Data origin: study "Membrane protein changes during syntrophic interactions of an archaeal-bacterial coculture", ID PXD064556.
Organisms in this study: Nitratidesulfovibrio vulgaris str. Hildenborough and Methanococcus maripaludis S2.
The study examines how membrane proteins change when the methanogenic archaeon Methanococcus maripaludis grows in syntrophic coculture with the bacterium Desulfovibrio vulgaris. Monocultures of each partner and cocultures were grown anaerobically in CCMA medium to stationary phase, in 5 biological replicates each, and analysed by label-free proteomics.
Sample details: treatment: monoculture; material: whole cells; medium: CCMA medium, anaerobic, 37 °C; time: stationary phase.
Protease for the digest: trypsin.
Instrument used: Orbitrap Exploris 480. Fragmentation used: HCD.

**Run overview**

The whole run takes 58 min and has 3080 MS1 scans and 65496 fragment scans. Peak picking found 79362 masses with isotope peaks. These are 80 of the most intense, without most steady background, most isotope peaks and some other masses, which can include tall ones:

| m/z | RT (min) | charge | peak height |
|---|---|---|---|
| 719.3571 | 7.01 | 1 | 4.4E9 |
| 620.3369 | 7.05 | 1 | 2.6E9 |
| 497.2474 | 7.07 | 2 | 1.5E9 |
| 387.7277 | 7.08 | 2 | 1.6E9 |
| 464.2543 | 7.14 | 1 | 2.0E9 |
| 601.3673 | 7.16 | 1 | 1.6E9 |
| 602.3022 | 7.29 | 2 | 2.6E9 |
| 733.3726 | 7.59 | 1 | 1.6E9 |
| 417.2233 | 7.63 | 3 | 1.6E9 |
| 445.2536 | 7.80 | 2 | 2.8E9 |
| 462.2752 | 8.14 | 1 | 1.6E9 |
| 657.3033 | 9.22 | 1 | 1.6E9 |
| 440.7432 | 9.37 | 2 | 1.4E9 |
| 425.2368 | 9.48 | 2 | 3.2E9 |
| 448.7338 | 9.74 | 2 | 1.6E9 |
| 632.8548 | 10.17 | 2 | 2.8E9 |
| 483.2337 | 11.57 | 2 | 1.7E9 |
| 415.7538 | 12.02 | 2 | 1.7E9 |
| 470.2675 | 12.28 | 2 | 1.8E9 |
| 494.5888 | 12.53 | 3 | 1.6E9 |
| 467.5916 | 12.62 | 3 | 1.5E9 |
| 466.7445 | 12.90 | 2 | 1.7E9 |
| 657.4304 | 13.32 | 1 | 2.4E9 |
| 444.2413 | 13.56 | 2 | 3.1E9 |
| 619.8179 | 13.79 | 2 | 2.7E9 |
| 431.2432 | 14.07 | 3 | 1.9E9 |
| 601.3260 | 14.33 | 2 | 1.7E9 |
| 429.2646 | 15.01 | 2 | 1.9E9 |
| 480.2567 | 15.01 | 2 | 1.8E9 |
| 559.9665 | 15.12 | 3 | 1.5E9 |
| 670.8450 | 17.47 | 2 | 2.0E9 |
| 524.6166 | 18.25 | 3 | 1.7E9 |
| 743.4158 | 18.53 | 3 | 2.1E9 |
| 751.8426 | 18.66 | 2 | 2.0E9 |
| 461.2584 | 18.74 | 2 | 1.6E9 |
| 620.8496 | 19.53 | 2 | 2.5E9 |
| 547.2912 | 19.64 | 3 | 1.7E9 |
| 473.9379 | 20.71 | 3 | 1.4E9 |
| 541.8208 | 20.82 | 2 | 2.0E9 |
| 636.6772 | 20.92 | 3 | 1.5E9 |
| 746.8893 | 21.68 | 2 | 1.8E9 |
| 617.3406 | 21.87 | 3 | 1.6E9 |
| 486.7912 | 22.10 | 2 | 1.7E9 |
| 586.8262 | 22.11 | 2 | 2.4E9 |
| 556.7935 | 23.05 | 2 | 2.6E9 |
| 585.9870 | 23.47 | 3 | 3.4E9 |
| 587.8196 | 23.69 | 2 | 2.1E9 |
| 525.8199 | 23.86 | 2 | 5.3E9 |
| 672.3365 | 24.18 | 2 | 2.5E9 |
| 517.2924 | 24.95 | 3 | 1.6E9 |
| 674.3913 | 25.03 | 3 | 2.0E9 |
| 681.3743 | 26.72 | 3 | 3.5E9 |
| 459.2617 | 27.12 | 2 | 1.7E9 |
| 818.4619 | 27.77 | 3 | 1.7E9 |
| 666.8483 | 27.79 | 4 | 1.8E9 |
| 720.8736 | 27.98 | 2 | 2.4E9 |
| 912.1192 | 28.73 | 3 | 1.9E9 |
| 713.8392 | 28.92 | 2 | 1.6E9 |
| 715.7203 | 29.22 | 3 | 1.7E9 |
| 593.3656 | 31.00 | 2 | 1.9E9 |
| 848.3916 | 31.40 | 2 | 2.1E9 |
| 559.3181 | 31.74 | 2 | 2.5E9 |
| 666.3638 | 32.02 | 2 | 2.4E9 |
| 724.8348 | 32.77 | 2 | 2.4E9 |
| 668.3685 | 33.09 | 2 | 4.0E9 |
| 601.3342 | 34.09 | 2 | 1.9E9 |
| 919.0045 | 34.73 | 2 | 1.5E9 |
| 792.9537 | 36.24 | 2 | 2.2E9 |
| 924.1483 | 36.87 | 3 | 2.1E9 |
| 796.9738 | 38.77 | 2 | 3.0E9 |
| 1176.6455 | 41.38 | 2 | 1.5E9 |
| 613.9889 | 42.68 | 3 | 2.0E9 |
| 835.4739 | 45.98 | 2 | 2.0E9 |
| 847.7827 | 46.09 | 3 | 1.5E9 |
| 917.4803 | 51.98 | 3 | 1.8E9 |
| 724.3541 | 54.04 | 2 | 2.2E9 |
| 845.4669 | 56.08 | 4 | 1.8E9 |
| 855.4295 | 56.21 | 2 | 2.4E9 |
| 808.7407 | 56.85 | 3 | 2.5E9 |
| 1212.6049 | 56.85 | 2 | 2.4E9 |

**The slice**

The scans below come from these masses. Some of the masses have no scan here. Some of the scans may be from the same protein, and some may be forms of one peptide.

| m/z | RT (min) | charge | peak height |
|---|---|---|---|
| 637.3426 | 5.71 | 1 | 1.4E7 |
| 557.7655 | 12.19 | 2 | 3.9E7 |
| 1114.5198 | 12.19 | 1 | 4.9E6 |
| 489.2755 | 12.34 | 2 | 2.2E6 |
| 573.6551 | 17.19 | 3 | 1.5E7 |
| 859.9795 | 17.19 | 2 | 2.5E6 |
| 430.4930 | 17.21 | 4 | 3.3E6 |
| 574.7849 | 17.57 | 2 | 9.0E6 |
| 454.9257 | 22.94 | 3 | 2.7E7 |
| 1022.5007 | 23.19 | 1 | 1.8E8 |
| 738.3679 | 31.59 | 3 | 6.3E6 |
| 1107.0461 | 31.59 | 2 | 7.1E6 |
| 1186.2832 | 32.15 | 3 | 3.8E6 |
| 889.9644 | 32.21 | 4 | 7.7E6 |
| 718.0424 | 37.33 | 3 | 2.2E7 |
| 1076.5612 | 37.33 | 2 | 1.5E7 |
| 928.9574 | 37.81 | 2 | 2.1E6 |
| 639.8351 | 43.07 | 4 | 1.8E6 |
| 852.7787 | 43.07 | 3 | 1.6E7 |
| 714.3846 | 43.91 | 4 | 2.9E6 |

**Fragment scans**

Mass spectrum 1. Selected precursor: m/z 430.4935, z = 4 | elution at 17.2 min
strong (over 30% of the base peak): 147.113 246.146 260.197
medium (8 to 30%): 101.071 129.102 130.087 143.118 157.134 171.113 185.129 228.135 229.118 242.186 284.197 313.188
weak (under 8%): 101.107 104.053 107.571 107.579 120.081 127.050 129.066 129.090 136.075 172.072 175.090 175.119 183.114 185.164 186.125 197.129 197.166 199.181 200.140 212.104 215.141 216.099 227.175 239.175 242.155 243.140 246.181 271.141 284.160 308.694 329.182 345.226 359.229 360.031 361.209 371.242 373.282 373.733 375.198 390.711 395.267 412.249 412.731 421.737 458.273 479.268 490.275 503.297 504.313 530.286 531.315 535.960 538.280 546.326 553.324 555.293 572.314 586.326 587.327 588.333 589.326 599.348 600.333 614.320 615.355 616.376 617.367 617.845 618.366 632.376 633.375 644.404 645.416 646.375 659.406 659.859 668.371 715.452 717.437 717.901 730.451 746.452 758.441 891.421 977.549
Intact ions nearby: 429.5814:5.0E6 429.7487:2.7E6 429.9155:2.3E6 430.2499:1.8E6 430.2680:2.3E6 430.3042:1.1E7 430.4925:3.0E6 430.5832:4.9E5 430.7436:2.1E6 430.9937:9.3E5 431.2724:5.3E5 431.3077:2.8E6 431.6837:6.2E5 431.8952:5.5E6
Labelled peaks:
101.107  immonium K
120.081  immonium F
129.102  y1-H2O
130.087  y1-NH3
143.118  a2
147.113  y1
171.113  b2
271.141  internal GNV
308.694  y5++
375.198  y3
503.297  y4
535.960  y14+++
553.324  y9++
599.348  y5-NH3
614.320  b6
616.376  y5
617.845  y10++
659.859  y11-NH3++
668.371  y11++
715.452  y6
717.901  y12++
977.549  y8
Proposed sequence: IGNVTEKDFVIKNNK 0.99

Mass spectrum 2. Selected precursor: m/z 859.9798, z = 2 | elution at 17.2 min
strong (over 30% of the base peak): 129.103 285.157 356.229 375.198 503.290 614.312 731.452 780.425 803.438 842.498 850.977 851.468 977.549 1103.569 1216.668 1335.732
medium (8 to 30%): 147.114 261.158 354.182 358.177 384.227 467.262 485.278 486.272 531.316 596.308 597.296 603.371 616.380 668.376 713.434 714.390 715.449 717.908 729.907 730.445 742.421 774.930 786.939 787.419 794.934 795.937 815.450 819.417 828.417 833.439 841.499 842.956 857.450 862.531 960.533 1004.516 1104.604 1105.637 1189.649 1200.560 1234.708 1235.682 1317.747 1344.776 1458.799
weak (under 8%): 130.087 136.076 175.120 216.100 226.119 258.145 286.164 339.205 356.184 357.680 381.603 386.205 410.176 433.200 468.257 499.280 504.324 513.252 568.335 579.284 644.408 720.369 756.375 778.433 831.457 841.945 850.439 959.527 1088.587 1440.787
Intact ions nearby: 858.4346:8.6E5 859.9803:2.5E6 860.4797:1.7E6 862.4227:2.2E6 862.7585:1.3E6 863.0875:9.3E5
The same neutral mass as scan 1, in a different charge state and at about the same time. Recurring here: that scan's y1, y3, y4, y5, y6, y8, y11++ and y12++.
Labelled peaks:
129.103  y1-H2O
130.087  y1-NH3
147.114  y1
258.145  internal EK
261.158  y2
285.157  b3
356.229  a4
358.177  y3-NH3
375.198  y3
384.227  b4
467.262  b5-H2O
468.257  b5-NH3
485.278  b5
486.272  y4-NH3
503.290  y4
596.308  b6-H2O
597.296  b6-NH3
614.312  b6
616.380  y5
668.376  y11++
715.449  y6
717.908  y12++
729.907  b13++
742.421  b7
774.930  y13++
786.939  b14++
794.934  y14-NH3++
803.438  y14++
850.977  precursor-H2O++
851.468  precursor-NH3++
857.450  b8
862.531  y7
959.527  y8-H2O
960.533  y8-NH3
977.549  y8
1004.516  b9
1103.569  b10
1105.637  y9
1216.668  b11
1234.708  y10
1317.747  y11-H2O
1335.732  y11
1344.776  b12
1440.787  b13-H2O
1458.799  b13
Proposed sequence: IGNVTEKDFVIKNNK 0.99

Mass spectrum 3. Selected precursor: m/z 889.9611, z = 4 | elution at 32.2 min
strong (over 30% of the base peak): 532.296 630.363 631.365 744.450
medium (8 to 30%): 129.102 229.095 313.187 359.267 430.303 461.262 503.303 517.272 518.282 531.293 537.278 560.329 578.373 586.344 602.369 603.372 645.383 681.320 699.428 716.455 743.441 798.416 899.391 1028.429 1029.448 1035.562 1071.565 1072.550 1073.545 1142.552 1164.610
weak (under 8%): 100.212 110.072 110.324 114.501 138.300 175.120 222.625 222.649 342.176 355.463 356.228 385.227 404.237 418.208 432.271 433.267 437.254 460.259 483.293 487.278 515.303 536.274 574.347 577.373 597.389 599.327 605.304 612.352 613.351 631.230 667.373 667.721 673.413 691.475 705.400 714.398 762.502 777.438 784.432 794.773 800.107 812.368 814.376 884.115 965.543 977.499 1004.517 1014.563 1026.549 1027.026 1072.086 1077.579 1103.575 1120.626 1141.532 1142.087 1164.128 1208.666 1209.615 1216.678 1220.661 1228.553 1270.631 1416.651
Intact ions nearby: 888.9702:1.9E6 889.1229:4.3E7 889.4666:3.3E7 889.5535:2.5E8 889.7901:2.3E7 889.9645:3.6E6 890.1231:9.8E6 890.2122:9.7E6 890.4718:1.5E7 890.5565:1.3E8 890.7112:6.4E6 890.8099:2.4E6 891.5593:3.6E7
Compared with scan 2, this peptide measures about 1837.87 Da heavier. The peaks in common include scan 2's b9, b10 and b11.
Labelled peaks:
175.120  y1
437.254  y3
681.320  y5
714.398  b19+++
812.368  y6
899.391  y7
1004.517  b9
1014.563  b18++
1028.429  y8
1103.575  b10
1141.532  y9
1208.666  b22++
1216.678  b11
1228.553  y10
1416.651  y12
Proposed sequence: IGNVTEKDFVIKNNKDIVITSSLESMDEVYR 0.90

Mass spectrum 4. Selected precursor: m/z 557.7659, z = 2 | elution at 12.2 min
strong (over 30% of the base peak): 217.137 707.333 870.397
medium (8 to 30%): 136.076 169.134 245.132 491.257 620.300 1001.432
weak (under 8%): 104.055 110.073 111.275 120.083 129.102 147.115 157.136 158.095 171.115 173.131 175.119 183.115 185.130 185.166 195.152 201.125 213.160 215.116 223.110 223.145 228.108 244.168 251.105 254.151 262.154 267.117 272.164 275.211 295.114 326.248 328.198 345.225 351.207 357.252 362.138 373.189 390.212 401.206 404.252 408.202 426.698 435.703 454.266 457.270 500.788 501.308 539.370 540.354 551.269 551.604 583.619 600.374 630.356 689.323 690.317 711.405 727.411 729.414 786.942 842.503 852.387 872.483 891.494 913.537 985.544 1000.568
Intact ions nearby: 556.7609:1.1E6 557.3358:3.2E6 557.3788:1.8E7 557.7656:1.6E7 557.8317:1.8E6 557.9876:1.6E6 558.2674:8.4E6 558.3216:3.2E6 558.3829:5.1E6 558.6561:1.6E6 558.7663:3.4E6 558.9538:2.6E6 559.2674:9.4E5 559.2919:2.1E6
Labelled peaks:
104.055  immonium M
136.076  immonium Y
158.095  y1-NH3
175.119  y1
217.137  a2
223.110  internal YS-CO
245.132  b2
251.105  internal YS
262.154  y2
267.117  internal MY-CO
295.114  internal MY
373.189  y3-NH3
390.212  y3
408.202  b3
426.698  y7-H2O++
435.703  y7++
491.257  y4
620.300  y5
689.323  y6-H2O
690.317  y6-NH3
707.333  y6
852.387  y7-H2O
870.397  y7
1001.432  y8
Proposed sequence: IMYSETQSR 0.99

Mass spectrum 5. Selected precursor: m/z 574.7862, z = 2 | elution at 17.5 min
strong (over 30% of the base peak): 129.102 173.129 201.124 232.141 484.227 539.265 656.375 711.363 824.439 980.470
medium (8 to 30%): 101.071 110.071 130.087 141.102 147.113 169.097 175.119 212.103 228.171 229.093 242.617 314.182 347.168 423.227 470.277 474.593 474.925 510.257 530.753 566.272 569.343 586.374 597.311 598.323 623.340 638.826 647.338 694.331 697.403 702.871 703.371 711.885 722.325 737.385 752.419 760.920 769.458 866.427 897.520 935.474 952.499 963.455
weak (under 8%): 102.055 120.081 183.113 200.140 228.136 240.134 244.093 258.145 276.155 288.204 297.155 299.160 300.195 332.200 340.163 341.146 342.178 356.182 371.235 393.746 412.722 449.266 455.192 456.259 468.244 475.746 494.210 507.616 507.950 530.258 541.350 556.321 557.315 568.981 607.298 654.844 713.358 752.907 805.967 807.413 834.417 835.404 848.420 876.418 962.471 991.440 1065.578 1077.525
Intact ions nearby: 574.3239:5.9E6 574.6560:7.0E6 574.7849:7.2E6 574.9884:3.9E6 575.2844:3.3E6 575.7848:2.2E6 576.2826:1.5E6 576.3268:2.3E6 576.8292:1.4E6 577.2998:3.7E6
Labelled peaks:
102.055  immonium E
120.081  immonium F
129.102  y1-H2O
130.087  y1-NH3
141.102  a2
147.113  y1
169.097  b2
258.145  y2-H2O
276.155  y2
341.146  internal PNE
423.227  y3
455.192  internal PNEN
510.257  y4
530.258  y9-H2O++
530.753  y9-NH3++
539.265  y9++
566.272  precursor-NH3++
623.340  y5
737.385  y6
848.420  y7-H2O
866.427  y7
980.470  y8
1077.525  y9
Proposed sequence: APNENISFEK 0.99
Probable co-eluting peptide: TVVKGGNIQLNLHDGR, charge 3, m/z 574.32; its peaks: y1 175.119, b2 201.124, y2 232.141, b3 300.195, y3 347.168, y4 484.227, y5 597.311, b7 656.375, b8 769.458, y7 824.439, b9 897.520, y8 952.499, y9 1065.578

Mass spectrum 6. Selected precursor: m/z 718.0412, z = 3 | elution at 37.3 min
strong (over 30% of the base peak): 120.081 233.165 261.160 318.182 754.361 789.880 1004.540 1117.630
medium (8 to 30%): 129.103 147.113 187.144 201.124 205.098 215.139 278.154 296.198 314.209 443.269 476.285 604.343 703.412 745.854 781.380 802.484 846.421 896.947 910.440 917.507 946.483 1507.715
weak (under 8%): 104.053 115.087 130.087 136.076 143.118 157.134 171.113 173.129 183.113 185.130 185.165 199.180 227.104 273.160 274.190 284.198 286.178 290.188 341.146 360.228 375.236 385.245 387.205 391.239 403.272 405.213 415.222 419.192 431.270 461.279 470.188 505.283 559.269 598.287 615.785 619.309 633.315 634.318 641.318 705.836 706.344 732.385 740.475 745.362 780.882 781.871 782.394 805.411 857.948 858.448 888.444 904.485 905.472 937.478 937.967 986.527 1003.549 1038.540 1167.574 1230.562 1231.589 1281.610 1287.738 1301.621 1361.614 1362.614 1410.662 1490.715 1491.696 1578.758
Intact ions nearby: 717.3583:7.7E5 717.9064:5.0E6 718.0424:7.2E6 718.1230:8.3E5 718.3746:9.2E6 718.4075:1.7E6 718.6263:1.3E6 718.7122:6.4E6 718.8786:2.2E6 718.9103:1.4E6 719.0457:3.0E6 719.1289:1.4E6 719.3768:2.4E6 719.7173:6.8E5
Labelled peaks:
104.053  immonium M
120.081  immonium F
129.103  y1-H2O
130.087  y1-NH3
147.113  y1
157.134  internal IA-CO
173.129  internal VT-CO
183.113  internal VT-H2O
185.130  internal IA
187.144  internal TI-CO
201.124  internal VT
215.139  internal TI
227.104  internal PE
233.165  a2
261.160  b2
278.154  y2
286.178  internal TIA
296.198  internal IVT-H2O
314.209  internal IVT
341.146  internal PEN
360.228  b3
385.245  internal VTIA
387.205  internal KEF-H2O
391.239  y3
405.213  internal KEF
443.269  b4-H2O
461.279  b4
470.188  internal PENE
505.283  y4
598.287  internal PENEK
634.318  y5
641.318  y10++
705.836  y11++
706.344  y11++ iso1
745.362  y12-H2O++
745.854  y12-NH3++
754.361  y12++
780.882  y13-H2O++
789.880  y13++
846.421  y14++
888.444  y15-NH3++
896.947  y15++
910.440  y7
937.478  y16-H2O++
946.483  y16++
1038.540  y8
1167.574  y9
1281.610  y10
1410.662  y11
1507.715  y12
1578.758  y13
Proposed sequence: FIVTIAPENEKEFENLMK 0.99

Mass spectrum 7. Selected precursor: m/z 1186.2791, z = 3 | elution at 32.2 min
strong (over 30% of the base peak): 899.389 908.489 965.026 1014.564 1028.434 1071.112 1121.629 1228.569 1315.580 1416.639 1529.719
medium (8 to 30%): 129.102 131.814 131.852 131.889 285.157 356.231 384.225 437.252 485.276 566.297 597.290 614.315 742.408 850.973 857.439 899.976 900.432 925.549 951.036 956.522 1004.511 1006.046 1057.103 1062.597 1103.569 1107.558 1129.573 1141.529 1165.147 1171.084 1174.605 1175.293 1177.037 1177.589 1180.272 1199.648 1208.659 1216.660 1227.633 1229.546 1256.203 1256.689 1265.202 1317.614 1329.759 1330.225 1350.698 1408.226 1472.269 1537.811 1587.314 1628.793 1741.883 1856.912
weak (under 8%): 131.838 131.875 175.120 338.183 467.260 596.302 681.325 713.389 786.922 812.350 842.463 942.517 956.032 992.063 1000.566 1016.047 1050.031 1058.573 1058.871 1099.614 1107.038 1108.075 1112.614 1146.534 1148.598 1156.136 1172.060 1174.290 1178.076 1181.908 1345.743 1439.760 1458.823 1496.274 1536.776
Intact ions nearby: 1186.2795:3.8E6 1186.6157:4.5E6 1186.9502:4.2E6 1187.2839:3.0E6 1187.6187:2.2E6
Same neutral mass as scan 3, at another charge and at about the same time. Shared peaks include that scan's y3, y5, y6, y7, y8, y9, y10 and y12.
Labelled peaks:
175.120  y1
285.157  b3
338.183  y2
356.231  a4
384.225  b4
437.252  y3
467.260  b5-H2O
485.276  b5
566.297  y4
596.302  b6-H2O
597.290  b6-NH3
614.315  b6
681.325  y5
742.408  b7
786.922  b14++
812.350  y6
842.463  b15-NH3++
850.973  b15++
857.439  b8
899.389  y7
899.976  b16-NH3++
908.489  b16++
956.032  b17-H2O++
956.522  b17-NH3++
965.026  b17++
1004.511  b9
1006.046  b18-NH3++
1014.564  b18++
1028.434  y8
1050.031  y18++
1062.597  b19-NH3++
1071.112  b19++
1103.569  b10
1107.038  y19++
1112.614  b20-H2O++
1121.629  b20++
1129.573  y29+++
1141.529  y9
1156.136  b21-H2O++
1165.147  b21++
1171.084  y20++
1180.272  precursor-H2O+++
1199.648  b11-NH3
1208.659  b22++
1216.660  b11
1227.633  y21++
1228.569  y10
1256.203  b23-H2O++
1256.689  b23-NH3++
1265.202  b23++
1315.580  y11
1350.698  y23++
1408.226  y24++
1416.639  y12
1458.823  b13
1472.269  y25++
1496.274  b27++
1529.719  y13
1536.776  y26++
1587.314  y27++
1628.793  y14
1741.883  y15
1856.912  y16
Proposed sequence: IGNVTEKDFVIKNNKDIVITSSLESMDEVYR 0.99

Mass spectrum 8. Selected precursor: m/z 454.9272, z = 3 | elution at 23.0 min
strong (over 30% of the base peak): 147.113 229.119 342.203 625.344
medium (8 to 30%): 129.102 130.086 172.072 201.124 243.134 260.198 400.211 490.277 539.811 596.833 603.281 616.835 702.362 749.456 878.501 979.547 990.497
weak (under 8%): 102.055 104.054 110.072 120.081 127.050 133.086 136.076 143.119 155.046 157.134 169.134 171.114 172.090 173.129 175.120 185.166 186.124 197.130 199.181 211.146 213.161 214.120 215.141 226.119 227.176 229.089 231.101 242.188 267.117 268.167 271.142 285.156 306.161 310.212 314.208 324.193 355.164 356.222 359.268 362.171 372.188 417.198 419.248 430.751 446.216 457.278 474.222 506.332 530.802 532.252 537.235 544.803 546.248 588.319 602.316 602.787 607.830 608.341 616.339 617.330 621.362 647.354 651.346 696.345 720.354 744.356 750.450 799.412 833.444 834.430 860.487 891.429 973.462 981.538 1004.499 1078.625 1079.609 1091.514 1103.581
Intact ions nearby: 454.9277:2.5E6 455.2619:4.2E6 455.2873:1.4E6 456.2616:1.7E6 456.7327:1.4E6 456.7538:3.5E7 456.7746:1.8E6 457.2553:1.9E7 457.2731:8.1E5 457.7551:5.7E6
Relative to scan 1, the neutral mass is about 356.19 Da lighter. The peaks in common include that scan's b2 and y1. Shifted by that mass, divided by the ion's charge: scan 1's y5 to 260.198 (y2 here), y6 to 359.268 (y3 here), y8 to 621.362 (y5 here), y11++ to 490.277 (y8++ here), y12++ to 539.811 (y9++ here).
Labelled peaks:
102.055  immonium E
120.081  immonium F
129.102  y1-H2O
130.086  y1-NH3
143.119  a2
147.113  y1
171.114  b2
242.188  y2-H2O
260.198  y2
271.142  internal GNV
285.156  b3
359.268  y3
362.171  internal DFV
372.188  internal GNVT
430.751  y7-H2O++
474.222  internal TEKD
490.277  y8++
506.332  y4
530.802  y9-H2O++
539.811  y9++
588.319  y10-NH3++
596.833  y10++
616.339  y11-H2O++
616.835  y11-NH3++
621.362  y5
625.344  y11++
749.456  y6
860.487  y7-H2O
878.501  y7
979.547  y8
1004.499  b9
1078.625  y9
1103.581  b10
Proposed sequence: IGNVTEKDFVIK 0.99

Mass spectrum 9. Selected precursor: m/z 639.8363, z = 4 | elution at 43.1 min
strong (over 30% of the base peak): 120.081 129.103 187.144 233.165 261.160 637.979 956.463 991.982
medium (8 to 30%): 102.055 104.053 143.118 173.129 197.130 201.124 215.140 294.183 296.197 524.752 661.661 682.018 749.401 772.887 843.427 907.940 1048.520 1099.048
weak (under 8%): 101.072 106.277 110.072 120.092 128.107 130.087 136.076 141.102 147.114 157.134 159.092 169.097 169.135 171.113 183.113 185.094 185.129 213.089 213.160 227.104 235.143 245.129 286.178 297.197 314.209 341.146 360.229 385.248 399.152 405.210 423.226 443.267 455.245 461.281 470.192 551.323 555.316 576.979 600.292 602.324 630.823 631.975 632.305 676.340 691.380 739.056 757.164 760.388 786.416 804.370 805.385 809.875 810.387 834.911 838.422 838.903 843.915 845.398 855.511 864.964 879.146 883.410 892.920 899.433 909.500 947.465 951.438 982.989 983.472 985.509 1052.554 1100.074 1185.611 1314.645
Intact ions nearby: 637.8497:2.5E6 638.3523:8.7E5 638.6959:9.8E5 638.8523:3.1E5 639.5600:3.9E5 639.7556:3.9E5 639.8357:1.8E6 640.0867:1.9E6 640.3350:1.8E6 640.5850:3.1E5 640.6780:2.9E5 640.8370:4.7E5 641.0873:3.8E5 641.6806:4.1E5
Against scan 6, this peptide measures about 404.21 Da heavier. Shared peaks include scan 6's b2, b3, b4 and y1. Moved by the same mass, divided by the ion's charge: that scan's y4 to 909.500 (y7 here), y7 to 1314.645 (y10 here), y10++ to 843.427 (y13++ here), y11++ to 907.940 (y14++ here), y12++ to 956.463 (y15++ here).
Labelled peaks:
102.055  immonium E
104.053  immonium M
120.081  immonium F
129.103  y1-H2O
130.087  y1-NH3
141.102  internal AP-CO
147.114  y1
157.134  internal IA-CO
169.097  internal AP
173.129  internal VT-CO
183.113  internal VT-H2O
185.129  internal IA
187.144  internal TI-CO
197.130  internal TI-H2O
201.124  internal VT
213.160  internal IV
215.140  internal TI
227.104  internal PE
233.165  a2
261.160  b2
286.178  internal TIA
294.183  y2
296.197  internal IVT-H2O
314.209  internal IVT
341.146  internal PEN
360.229  b3
385.248  internal VTIA
405.210  y3-H2O
423.226  y3
443.267  b4-H2O
455.245  y7++
461.281  b4
470.192  internal PENE
551.323  y4
637.979  y15+++
661.661  y16+++
834.911  y13-NH3++
843.427  y13++
899.433  y14-NH3++
907.940  y14++
909.500  y7
947.465  y15-H2O++
956.463  y15++
982.989  y16-H2O++
983.472  y16-NH3++
991.982  y16++
1048.520  y17++
1099.048  y18++
1185.611  y9
1314.645  y10
Proposed sequence: FIVTIAPENEKEFENLMKEFK 0.99

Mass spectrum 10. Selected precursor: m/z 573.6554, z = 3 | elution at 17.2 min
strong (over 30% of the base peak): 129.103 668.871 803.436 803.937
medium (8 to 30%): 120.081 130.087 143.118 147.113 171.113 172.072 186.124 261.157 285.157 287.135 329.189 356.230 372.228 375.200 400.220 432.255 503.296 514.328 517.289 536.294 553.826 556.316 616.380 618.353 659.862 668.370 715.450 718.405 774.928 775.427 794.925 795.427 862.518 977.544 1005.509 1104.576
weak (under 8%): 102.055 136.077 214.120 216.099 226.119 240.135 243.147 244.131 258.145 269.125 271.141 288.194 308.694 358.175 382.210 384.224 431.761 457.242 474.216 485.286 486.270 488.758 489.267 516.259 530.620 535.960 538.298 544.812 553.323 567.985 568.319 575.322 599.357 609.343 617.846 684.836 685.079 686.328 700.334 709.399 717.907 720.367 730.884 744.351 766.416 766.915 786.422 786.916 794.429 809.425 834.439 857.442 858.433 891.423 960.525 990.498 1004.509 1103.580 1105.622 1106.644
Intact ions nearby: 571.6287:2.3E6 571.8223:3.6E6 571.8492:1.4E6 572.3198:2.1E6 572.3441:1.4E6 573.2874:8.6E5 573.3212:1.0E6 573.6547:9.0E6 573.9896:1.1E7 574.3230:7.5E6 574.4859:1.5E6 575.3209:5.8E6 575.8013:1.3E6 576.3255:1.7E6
Same neutral mass as scan 1, at another charge and at about the same time. Recurring here: scan 1's y5++, y6, y8, y9++, y10++, y11++, y12++ and y14+++.
Labelled peaks:
102.055  immonium E
120.081  immonium F
129.103  y1-H2O
130.087  y1-NH3
143.118  a2
147.113  y1
171.113  b2
243.147  y2-H2O
244.131  y2-NH3
261.157  y2
271.141  internal GNV
285.157  b3
308.694  y5++
356.230  a4
358.175  y3-NH3
375.200  y3
384.224  b4
431.761  y7++
485.286  y4-H2O
486.270  y4-NH3
503.296  y4
535.960  y14+++
544.812  y9-NH3++
553.323  y9++
553.826  y9++ iso1
567.985  precursor-NH3+++
568.319  precursor-NH3+++ iso1
599.357  y5-NH3
616.380  y5
617.846  y10++
659.862  y11-NH3++
668.370  y11++
709.399  y12-NH3++
715.450  y6
717.907  y12++
766.416  y13-NH3++
766.915  y13-NH3++ iso1
774.928  y13++
794.429  y14-H2O++
794.925  y14-NH3++
795.427  y14-NH3++ iso1
803.436  y14++
857.442  b8
862.518  y7
960.525  y8-NH3
977.544  y8
1004.509  b9
1103.580  b10
Proposed sequence: IGNVTEKDFVIKNNK 0.99

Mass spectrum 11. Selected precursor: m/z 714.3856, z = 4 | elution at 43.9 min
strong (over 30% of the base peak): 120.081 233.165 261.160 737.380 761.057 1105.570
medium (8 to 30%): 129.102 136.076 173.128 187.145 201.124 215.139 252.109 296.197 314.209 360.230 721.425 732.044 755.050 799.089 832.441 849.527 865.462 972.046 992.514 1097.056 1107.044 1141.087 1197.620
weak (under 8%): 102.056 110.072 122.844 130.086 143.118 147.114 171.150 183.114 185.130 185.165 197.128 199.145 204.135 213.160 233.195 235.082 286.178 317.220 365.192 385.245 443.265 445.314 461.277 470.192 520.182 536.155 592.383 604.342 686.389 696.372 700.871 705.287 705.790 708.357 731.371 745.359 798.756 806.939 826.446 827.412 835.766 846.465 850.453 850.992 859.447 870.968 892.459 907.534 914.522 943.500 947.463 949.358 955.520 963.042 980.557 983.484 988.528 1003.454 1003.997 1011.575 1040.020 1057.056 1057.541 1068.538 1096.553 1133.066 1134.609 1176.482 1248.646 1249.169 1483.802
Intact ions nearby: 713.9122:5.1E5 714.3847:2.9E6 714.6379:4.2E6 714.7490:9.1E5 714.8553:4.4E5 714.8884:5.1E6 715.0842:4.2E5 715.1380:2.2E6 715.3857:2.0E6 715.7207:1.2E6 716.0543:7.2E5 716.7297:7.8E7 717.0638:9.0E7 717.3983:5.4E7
Compared with scan 9, this peptide measures about 298.20 Da heavier. Recurring here: that scan's b2, b3, b4 and y1. Shifted by that mass, divided by the ion's charge: scan 9's y2 to 592.383 (y5 here), y3 to 721.425 (y6 here), y4 to 849.527 (y7 here), y7++ to 604.342 (y10++ here), y9 to 1483.802 (y12 here).
Labelled peaks:
102.056  immonium E
120.081  immonium F
129.102  y1-H2O
130.086  y1-NH3
147.114  y1
173.128  internal VT-CO
183.114  internal VT-H2O
185.130  internal IA
185.165  internal IV-CO
187.145  internal TI-CO
197.128  internal TI-H2O
201.124  internal VT
204.135  y2
213.160  internal IV
215.139  internal TI
233.165  a2
261.160  b2
286.178  internal TIA
296.197  internal IVT-H2O
314.209  internal IVT
317.220  y3
360.230  b3
385.245  internal VTIA
443.265  b4-H2O
445.314  y4
461.277  b4
470.192  internal PENE
592.383  y5
604.342  y10++
721.425  y6
737.380  y18+++
755.050  b19+++
761.057  y19+++
798.756  y20+++
799.089  y20+++ iso1
806.939  y13++
832.441  y21+++
849.527  y7
865.462  y22+++
870.968  y14++
980.557  y8
992.514  y16++
1057.056  y17++
1096.553  b10-H2O
1097.056  y18-NH3++
1105.570  y18++
1141.087  y19++
1197.620  y20++
1483.802  y12
Proposed sequence: FIVTIAPENEKEFENLMKEFKIGK 0.99

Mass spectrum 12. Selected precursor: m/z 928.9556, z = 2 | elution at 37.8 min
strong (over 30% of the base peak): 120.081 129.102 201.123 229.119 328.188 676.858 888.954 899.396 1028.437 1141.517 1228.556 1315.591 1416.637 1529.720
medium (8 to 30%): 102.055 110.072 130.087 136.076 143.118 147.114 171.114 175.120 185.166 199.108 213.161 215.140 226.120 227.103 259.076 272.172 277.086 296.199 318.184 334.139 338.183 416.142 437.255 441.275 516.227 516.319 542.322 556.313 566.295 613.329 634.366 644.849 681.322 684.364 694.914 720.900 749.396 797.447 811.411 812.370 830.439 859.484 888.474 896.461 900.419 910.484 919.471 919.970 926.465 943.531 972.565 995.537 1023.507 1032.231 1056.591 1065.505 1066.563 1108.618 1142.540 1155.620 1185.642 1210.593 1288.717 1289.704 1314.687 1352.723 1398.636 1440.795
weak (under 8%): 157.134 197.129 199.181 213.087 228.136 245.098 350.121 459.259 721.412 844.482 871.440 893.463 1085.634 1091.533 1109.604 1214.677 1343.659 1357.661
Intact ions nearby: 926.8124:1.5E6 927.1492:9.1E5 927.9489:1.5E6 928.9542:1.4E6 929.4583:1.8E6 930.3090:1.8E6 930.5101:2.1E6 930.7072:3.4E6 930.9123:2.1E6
Against scan 3, the neutral mass is about 1699.92 Da lighter. The peaks in common include scan 3's y3, y5, y6, y7, y8, y9, y10 and y12.
Labelled peaks:
102.055  immonium E
136.076  immonium Y
175.120  y1
185.166  internal IV-CO
197.129  internal IT-H2O
201.123  a2
213.161  internal IV
215.140  internal IT
229.119  b2
328.188  b3
338.183  y2
437.255  y3
441.275  b4
542.322  b5
566.295  y4
681.322  y5
812.370  y6
871.440  y15++
899.396  y7
1028.437  y8
1141.517  y9
1228.556  y10
1315.591  y11
1398.636  y12-H2O
1416.637  y12
1529.720  y13
Proposed sequence: DIVITSSLESMDEVYR 0.99
Probable co-eluting peptide: VAFADPM(ox)LVFDFSKPR, charge 2, m/z 928.48; its peaks: b2 171.114, y2 272.172, b3 318.184, y5 634.366, y6 749.396, y7 896.461, y8 995.537, y9 1108.618

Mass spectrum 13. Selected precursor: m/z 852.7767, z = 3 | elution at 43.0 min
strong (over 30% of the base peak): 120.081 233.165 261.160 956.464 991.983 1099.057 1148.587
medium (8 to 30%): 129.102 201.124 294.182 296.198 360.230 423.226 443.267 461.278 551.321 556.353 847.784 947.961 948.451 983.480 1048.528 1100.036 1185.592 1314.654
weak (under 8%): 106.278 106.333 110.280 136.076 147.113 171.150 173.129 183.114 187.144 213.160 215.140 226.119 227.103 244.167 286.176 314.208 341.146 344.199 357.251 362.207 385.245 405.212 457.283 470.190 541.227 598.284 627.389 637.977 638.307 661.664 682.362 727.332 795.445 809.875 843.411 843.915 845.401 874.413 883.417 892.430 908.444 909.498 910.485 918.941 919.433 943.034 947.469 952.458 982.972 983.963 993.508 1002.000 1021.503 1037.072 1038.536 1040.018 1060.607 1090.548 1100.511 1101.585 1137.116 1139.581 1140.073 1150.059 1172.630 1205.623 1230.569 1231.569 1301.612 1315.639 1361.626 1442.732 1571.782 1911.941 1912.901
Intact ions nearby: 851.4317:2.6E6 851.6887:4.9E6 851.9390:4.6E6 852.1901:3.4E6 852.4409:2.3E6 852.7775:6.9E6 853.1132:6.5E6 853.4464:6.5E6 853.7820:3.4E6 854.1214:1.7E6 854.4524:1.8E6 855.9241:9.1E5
Same neutral mass as scan 9, at another charge and at about the same time. Shared peaks include scan 9's y7, y9, y10, y13++, y15++, y16++, y17++ and y18++.
Labelled peaks:
120.081  immonium F
129.102  y1-H2O
147.113  y1
173.129  internal VT-CO
183.114  internal VT-H2O
187.144  internal TI-CO
201.124  internal VT
213.160  internal IV
215.140  internal TI
227.103  internal PE
233.165  a2
261.160  b2
286.176  internal TIA
294.182  y2
296.198  internal IVT-H2O
314.208  internal IVT
341.146  internal PEN
360.230  b3
385.245  internal VTIA
405.212  y3-H2O
423.226  y3
443.267  b4-H2O
461.278  b4
470.190  internal PENE
551.321  y4
556.353  b5-H2O
598.284  internal PENEK
627.389  b6-H2O
682.362  y5
727.332  internal PENEKE
795.445  y6
843.411  y13++
843.915  y13++ iso1
909.498  y7
947.469  y15-H2O++
947.961  y15-NH3++
956.464  y15++
982.972  y16-H2O++
983.480  y16-NH3++
991.983  y16++
1021.503  y8-NH3
1038.536  y8
1040.018  y17-NH3++
1048.528  y17++
1090.548  y18-NH3++
1099.057  y18++
1139.581  y19-H2O++
1140.073  y19-NH3++
1148.587  y19++
1185.592  y9
1205.623  b20++
1314.654  y10
1442.732  y11
1571.782  y12
1911.941  y15
Proposed sequence: FIVTIAPENEKEFENLMKEFK 0.99

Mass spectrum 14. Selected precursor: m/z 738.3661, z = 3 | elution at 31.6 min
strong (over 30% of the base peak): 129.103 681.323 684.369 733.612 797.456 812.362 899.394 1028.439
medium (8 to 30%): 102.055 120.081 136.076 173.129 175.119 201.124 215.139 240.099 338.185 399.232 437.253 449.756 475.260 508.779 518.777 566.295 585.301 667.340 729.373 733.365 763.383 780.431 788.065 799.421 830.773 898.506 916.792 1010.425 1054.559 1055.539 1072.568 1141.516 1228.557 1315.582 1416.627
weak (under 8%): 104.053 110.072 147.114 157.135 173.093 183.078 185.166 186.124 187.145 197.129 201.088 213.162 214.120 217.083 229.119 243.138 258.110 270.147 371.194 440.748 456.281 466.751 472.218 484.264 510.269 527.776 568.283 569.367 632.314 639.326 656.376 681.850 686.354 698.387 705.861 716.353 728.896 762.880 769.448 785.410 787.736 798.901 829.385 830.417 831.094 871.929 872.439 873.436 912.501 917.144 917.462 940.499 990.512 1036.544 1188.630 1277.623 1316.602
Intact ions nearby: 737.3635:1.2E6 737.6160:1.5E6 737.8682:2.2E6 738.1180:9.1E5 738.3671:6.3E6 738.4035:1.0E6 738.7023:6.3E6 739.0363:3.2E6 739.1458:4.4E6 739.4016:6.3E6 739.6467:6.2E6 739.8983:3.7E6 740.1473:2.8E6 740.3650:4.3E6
Against scan 12, the neutral mass is about 356.18 Da heavier. Recurring here: that scan's y5, y6, y7, y8, y9, y10, y11 and y12. Moved by the same mass: scan 12's b2 to 585.301 (b5 here), b3 to 684.369 (b6 here), b4 to 797.456 (b7 here), b5 to 898.506 (b8 here).
Labelled peaks:
102.055  immonium E
104.053  immonium M
136.076  immonium Y
173.129  internal SL-CO
175.119  y1
185.166  internal IV-CO
187.145  internal IT-CO
197.129  internal IT-H2O
201.124  internal SL
213.162  internal IV
215.139  internal IT
217.083  internal ES
229.119  internal DI
338.185  y2
399.232  b7++
437.253  y3
440.748  b8-H2O++
449.756  b8++
456.281  internal KDIV
472.218  b4
484.264  b9-H2O++
527.776  b10-H2O++
566.295  y4
585.301  b5
656.376  a6
667.340  b6-NH3
681.323  y5
684.369  b6
780.431  b7-NH3
797.456  b7
812.362  y6
898.506  b8
899.394  y7
1010.425  y8-H2O
1028.439  y8
1054.559  b10-H2O
1055.539  b10-NH3
1072.568  b10
1141.516  y9
1228.557  y10
1315.582  y11
1416.627  y12
Proposed sequence: NNKDIVITSSLESMDEVYR 0.99

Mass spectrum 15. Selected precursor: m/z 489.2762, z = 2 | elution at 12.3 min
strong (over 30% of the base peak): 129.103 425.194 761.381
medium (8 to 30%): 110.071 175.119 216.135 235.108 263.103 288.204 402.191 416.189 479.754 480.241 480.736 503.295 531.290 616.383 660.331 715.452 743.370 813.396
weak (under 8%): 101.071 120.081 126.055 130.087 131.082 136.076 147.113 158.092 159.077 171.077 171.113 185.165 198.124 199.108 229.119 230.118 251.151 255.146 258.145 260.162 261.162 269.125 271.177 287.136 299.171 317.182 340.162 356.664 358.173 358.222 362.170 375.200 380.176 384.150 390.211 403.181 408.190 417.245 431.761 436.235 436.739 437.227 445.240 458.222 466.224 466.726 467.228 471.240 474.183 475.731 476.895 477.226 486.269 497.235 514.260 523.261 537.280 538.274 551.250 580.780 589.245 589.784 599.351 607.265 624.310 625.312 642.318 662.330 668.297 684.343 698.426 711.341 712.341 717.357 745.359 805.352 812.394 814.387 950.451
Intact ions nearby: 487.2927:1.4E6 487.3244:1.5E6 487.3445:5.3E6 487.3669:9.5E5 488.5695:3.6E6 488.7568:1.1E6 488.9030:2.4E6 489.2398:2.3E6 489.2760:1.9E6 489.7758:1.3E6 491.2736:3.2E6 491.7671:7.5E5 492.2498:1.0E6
Against scan 10, this peptide measures about 741.41 Da lighter. The peaks in common include scan 10's y1, y3, y4, y5, y6 and y7++. Moved by the same mass: scan 10's b9 to 263.103 (b2 here), b10 to 362.170 (b3 here).
Labelled peaks:
120.081  immonium F
129.103  y1-H2O
130.087  y1-NH3
147.113  y1
235.108  a2
263.103  b2
358.173  y3-NH3
358.222  y6++
362.170  b3
375.200  y3
431.761  y7++
486.269  y4-NH3
503.295  y4
599.351  y5-NH3
616.383  y5
698.426  y6-NH3
715.452  y6
Proposed sequence: DFVIKNNK 0.90
Probable co-eluting peptide: QSADLHTSSFSQR, charge 3, m/z 488.57; its peaks: y1 175.119, b3 287.136, y3 390.211, y4 537.280, y5 624.310, y6 711.341, y7 812.394

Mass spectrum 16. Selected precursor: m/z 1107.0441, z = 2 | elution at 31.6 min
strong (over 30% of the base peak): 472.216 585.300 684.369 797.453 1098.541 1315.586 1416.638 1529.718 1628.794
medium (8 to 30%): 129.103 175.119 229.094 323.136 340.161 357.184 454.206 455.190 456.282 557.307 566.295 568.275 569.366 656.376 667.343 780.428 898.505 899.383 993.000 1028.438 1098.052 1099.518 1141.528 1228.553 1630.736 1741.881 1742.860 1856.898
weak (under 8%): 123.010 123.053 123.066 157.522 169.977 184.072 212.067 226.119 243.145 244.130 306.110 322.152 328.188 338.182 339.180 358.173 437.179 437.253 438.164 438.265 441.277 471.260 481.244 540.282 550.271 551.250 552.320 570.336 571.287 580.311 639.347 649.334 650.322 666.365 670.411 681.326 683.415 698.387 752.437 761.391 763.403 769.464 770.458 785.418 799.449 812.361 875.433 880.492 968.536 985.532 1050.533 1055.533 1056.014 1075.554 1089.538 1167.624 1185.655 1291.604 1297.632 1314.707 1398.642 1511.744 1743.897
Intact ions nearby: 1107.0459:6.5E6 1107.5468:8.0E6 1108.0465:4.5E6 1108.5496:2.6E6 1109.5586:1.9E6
Same neutral mass as scan 14, at another charge and at about the same time. Shared peaks include scan 14's y4, y5, y6, y8, y9, y10, y11 and y12.
Labelled peaks:
175.119  y1
212.067  b2-NH3
229.094  b2
243.145  internal NK
244.130  internal KD
328.188  internal DIV
338.182  y2
339.180  b3-H2O
340.161  b3-NH3
358.173  internal NKD
437.253  y3
454.206  b4-H2O
455.190  b4-NH3
456.282  internal KDIV
471.260  internal NKDI
472.216  b4
557.307  a5
566.295  y4
568.275  b5-NH3
585.300  b5
649.334  b12-NH3++
656.376  a6
666.365  b6-H2O
667.343  b6-NH3
681.326  y5
684.369  b6
780.428  b7-NH3
797.453  b7
812.361  y6
880.492  b8-H2O
898.505  b8
985.532  b9
993.000  y17++
1028.438  y8
1055.533  b10-NH3
1141.528  y9
1185.655  b11
1228.553  y10
1315.586  y11
1416.638  y12
1529.718  y13
1628.794  y14
1741.881  y15
1856.898  y16
Proposed sequence: NNKDIVITSSLESMDEVYR 0.99

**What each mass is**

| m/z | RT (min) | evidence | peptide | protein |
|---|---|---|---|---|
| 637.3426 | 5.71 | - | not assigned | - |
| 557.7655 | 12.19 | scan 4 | IMYSETQSR | purL |
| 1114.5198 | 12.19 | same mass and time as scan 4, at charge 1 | IMYSETQSR | purL |
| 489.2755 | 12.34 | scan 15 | DFVIKNNK | purL |
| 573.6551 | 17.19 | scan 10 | IGNVTEKDFVIKNNK | purL |
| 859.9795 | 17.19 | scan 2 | IGNVTEKDFVIKNNK | purL |
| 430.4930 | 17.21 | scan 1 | IGNVTEKDFVIKNNK | purL |
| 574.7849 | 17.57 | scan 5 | APNENISFEK | purL |
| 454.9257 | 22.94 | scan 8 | IGNVTEKDFVIK | purL |
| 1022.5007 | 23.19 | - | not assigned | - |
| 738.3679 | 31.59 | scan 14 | NNKDIVITSSLESMDEVYR | purL |
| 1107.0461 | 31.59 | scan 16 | NNKDIVITSSLESMDEVYR | purL |
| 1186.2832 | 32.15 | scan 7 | IGNVTEKDFVIKNNKDIVITSSLESMDEVYR | purL |
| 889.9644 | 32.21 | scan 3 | IGNVTEKDFVIKNNKDIVITSSLESMDEVYR | purL |
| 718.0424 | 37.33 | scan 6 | FIVTIAPENEKEFENLMK | purL |
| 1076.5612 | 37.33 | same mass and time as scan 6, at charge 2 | FIVTIAPENEKEFENLMK | purL |
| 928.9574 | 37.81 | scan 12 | DIVITSSLESMDEVYR | purL |
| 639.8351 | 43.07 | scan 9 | FIVTIAPENEKEFENLMKEFK | purL |
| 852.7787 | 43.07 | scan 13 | FIVTIAPENEKEFENLMKEFK | purL |
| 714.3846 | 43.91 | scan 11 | FIVTIAPENEKEFENLMKEFKIGK | purL |

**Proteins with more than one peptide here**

- Scans 1, 2, 3, 4, 5, 6, 7, 8, 9, 10, 11, 12, 13, 14, 15 and 16: 11 peptides of Phosphoribosylformylglycinamidine synthase subunit PurL (purL, Q6M0T9). These scans cover residues 910-983 of its 989 residues.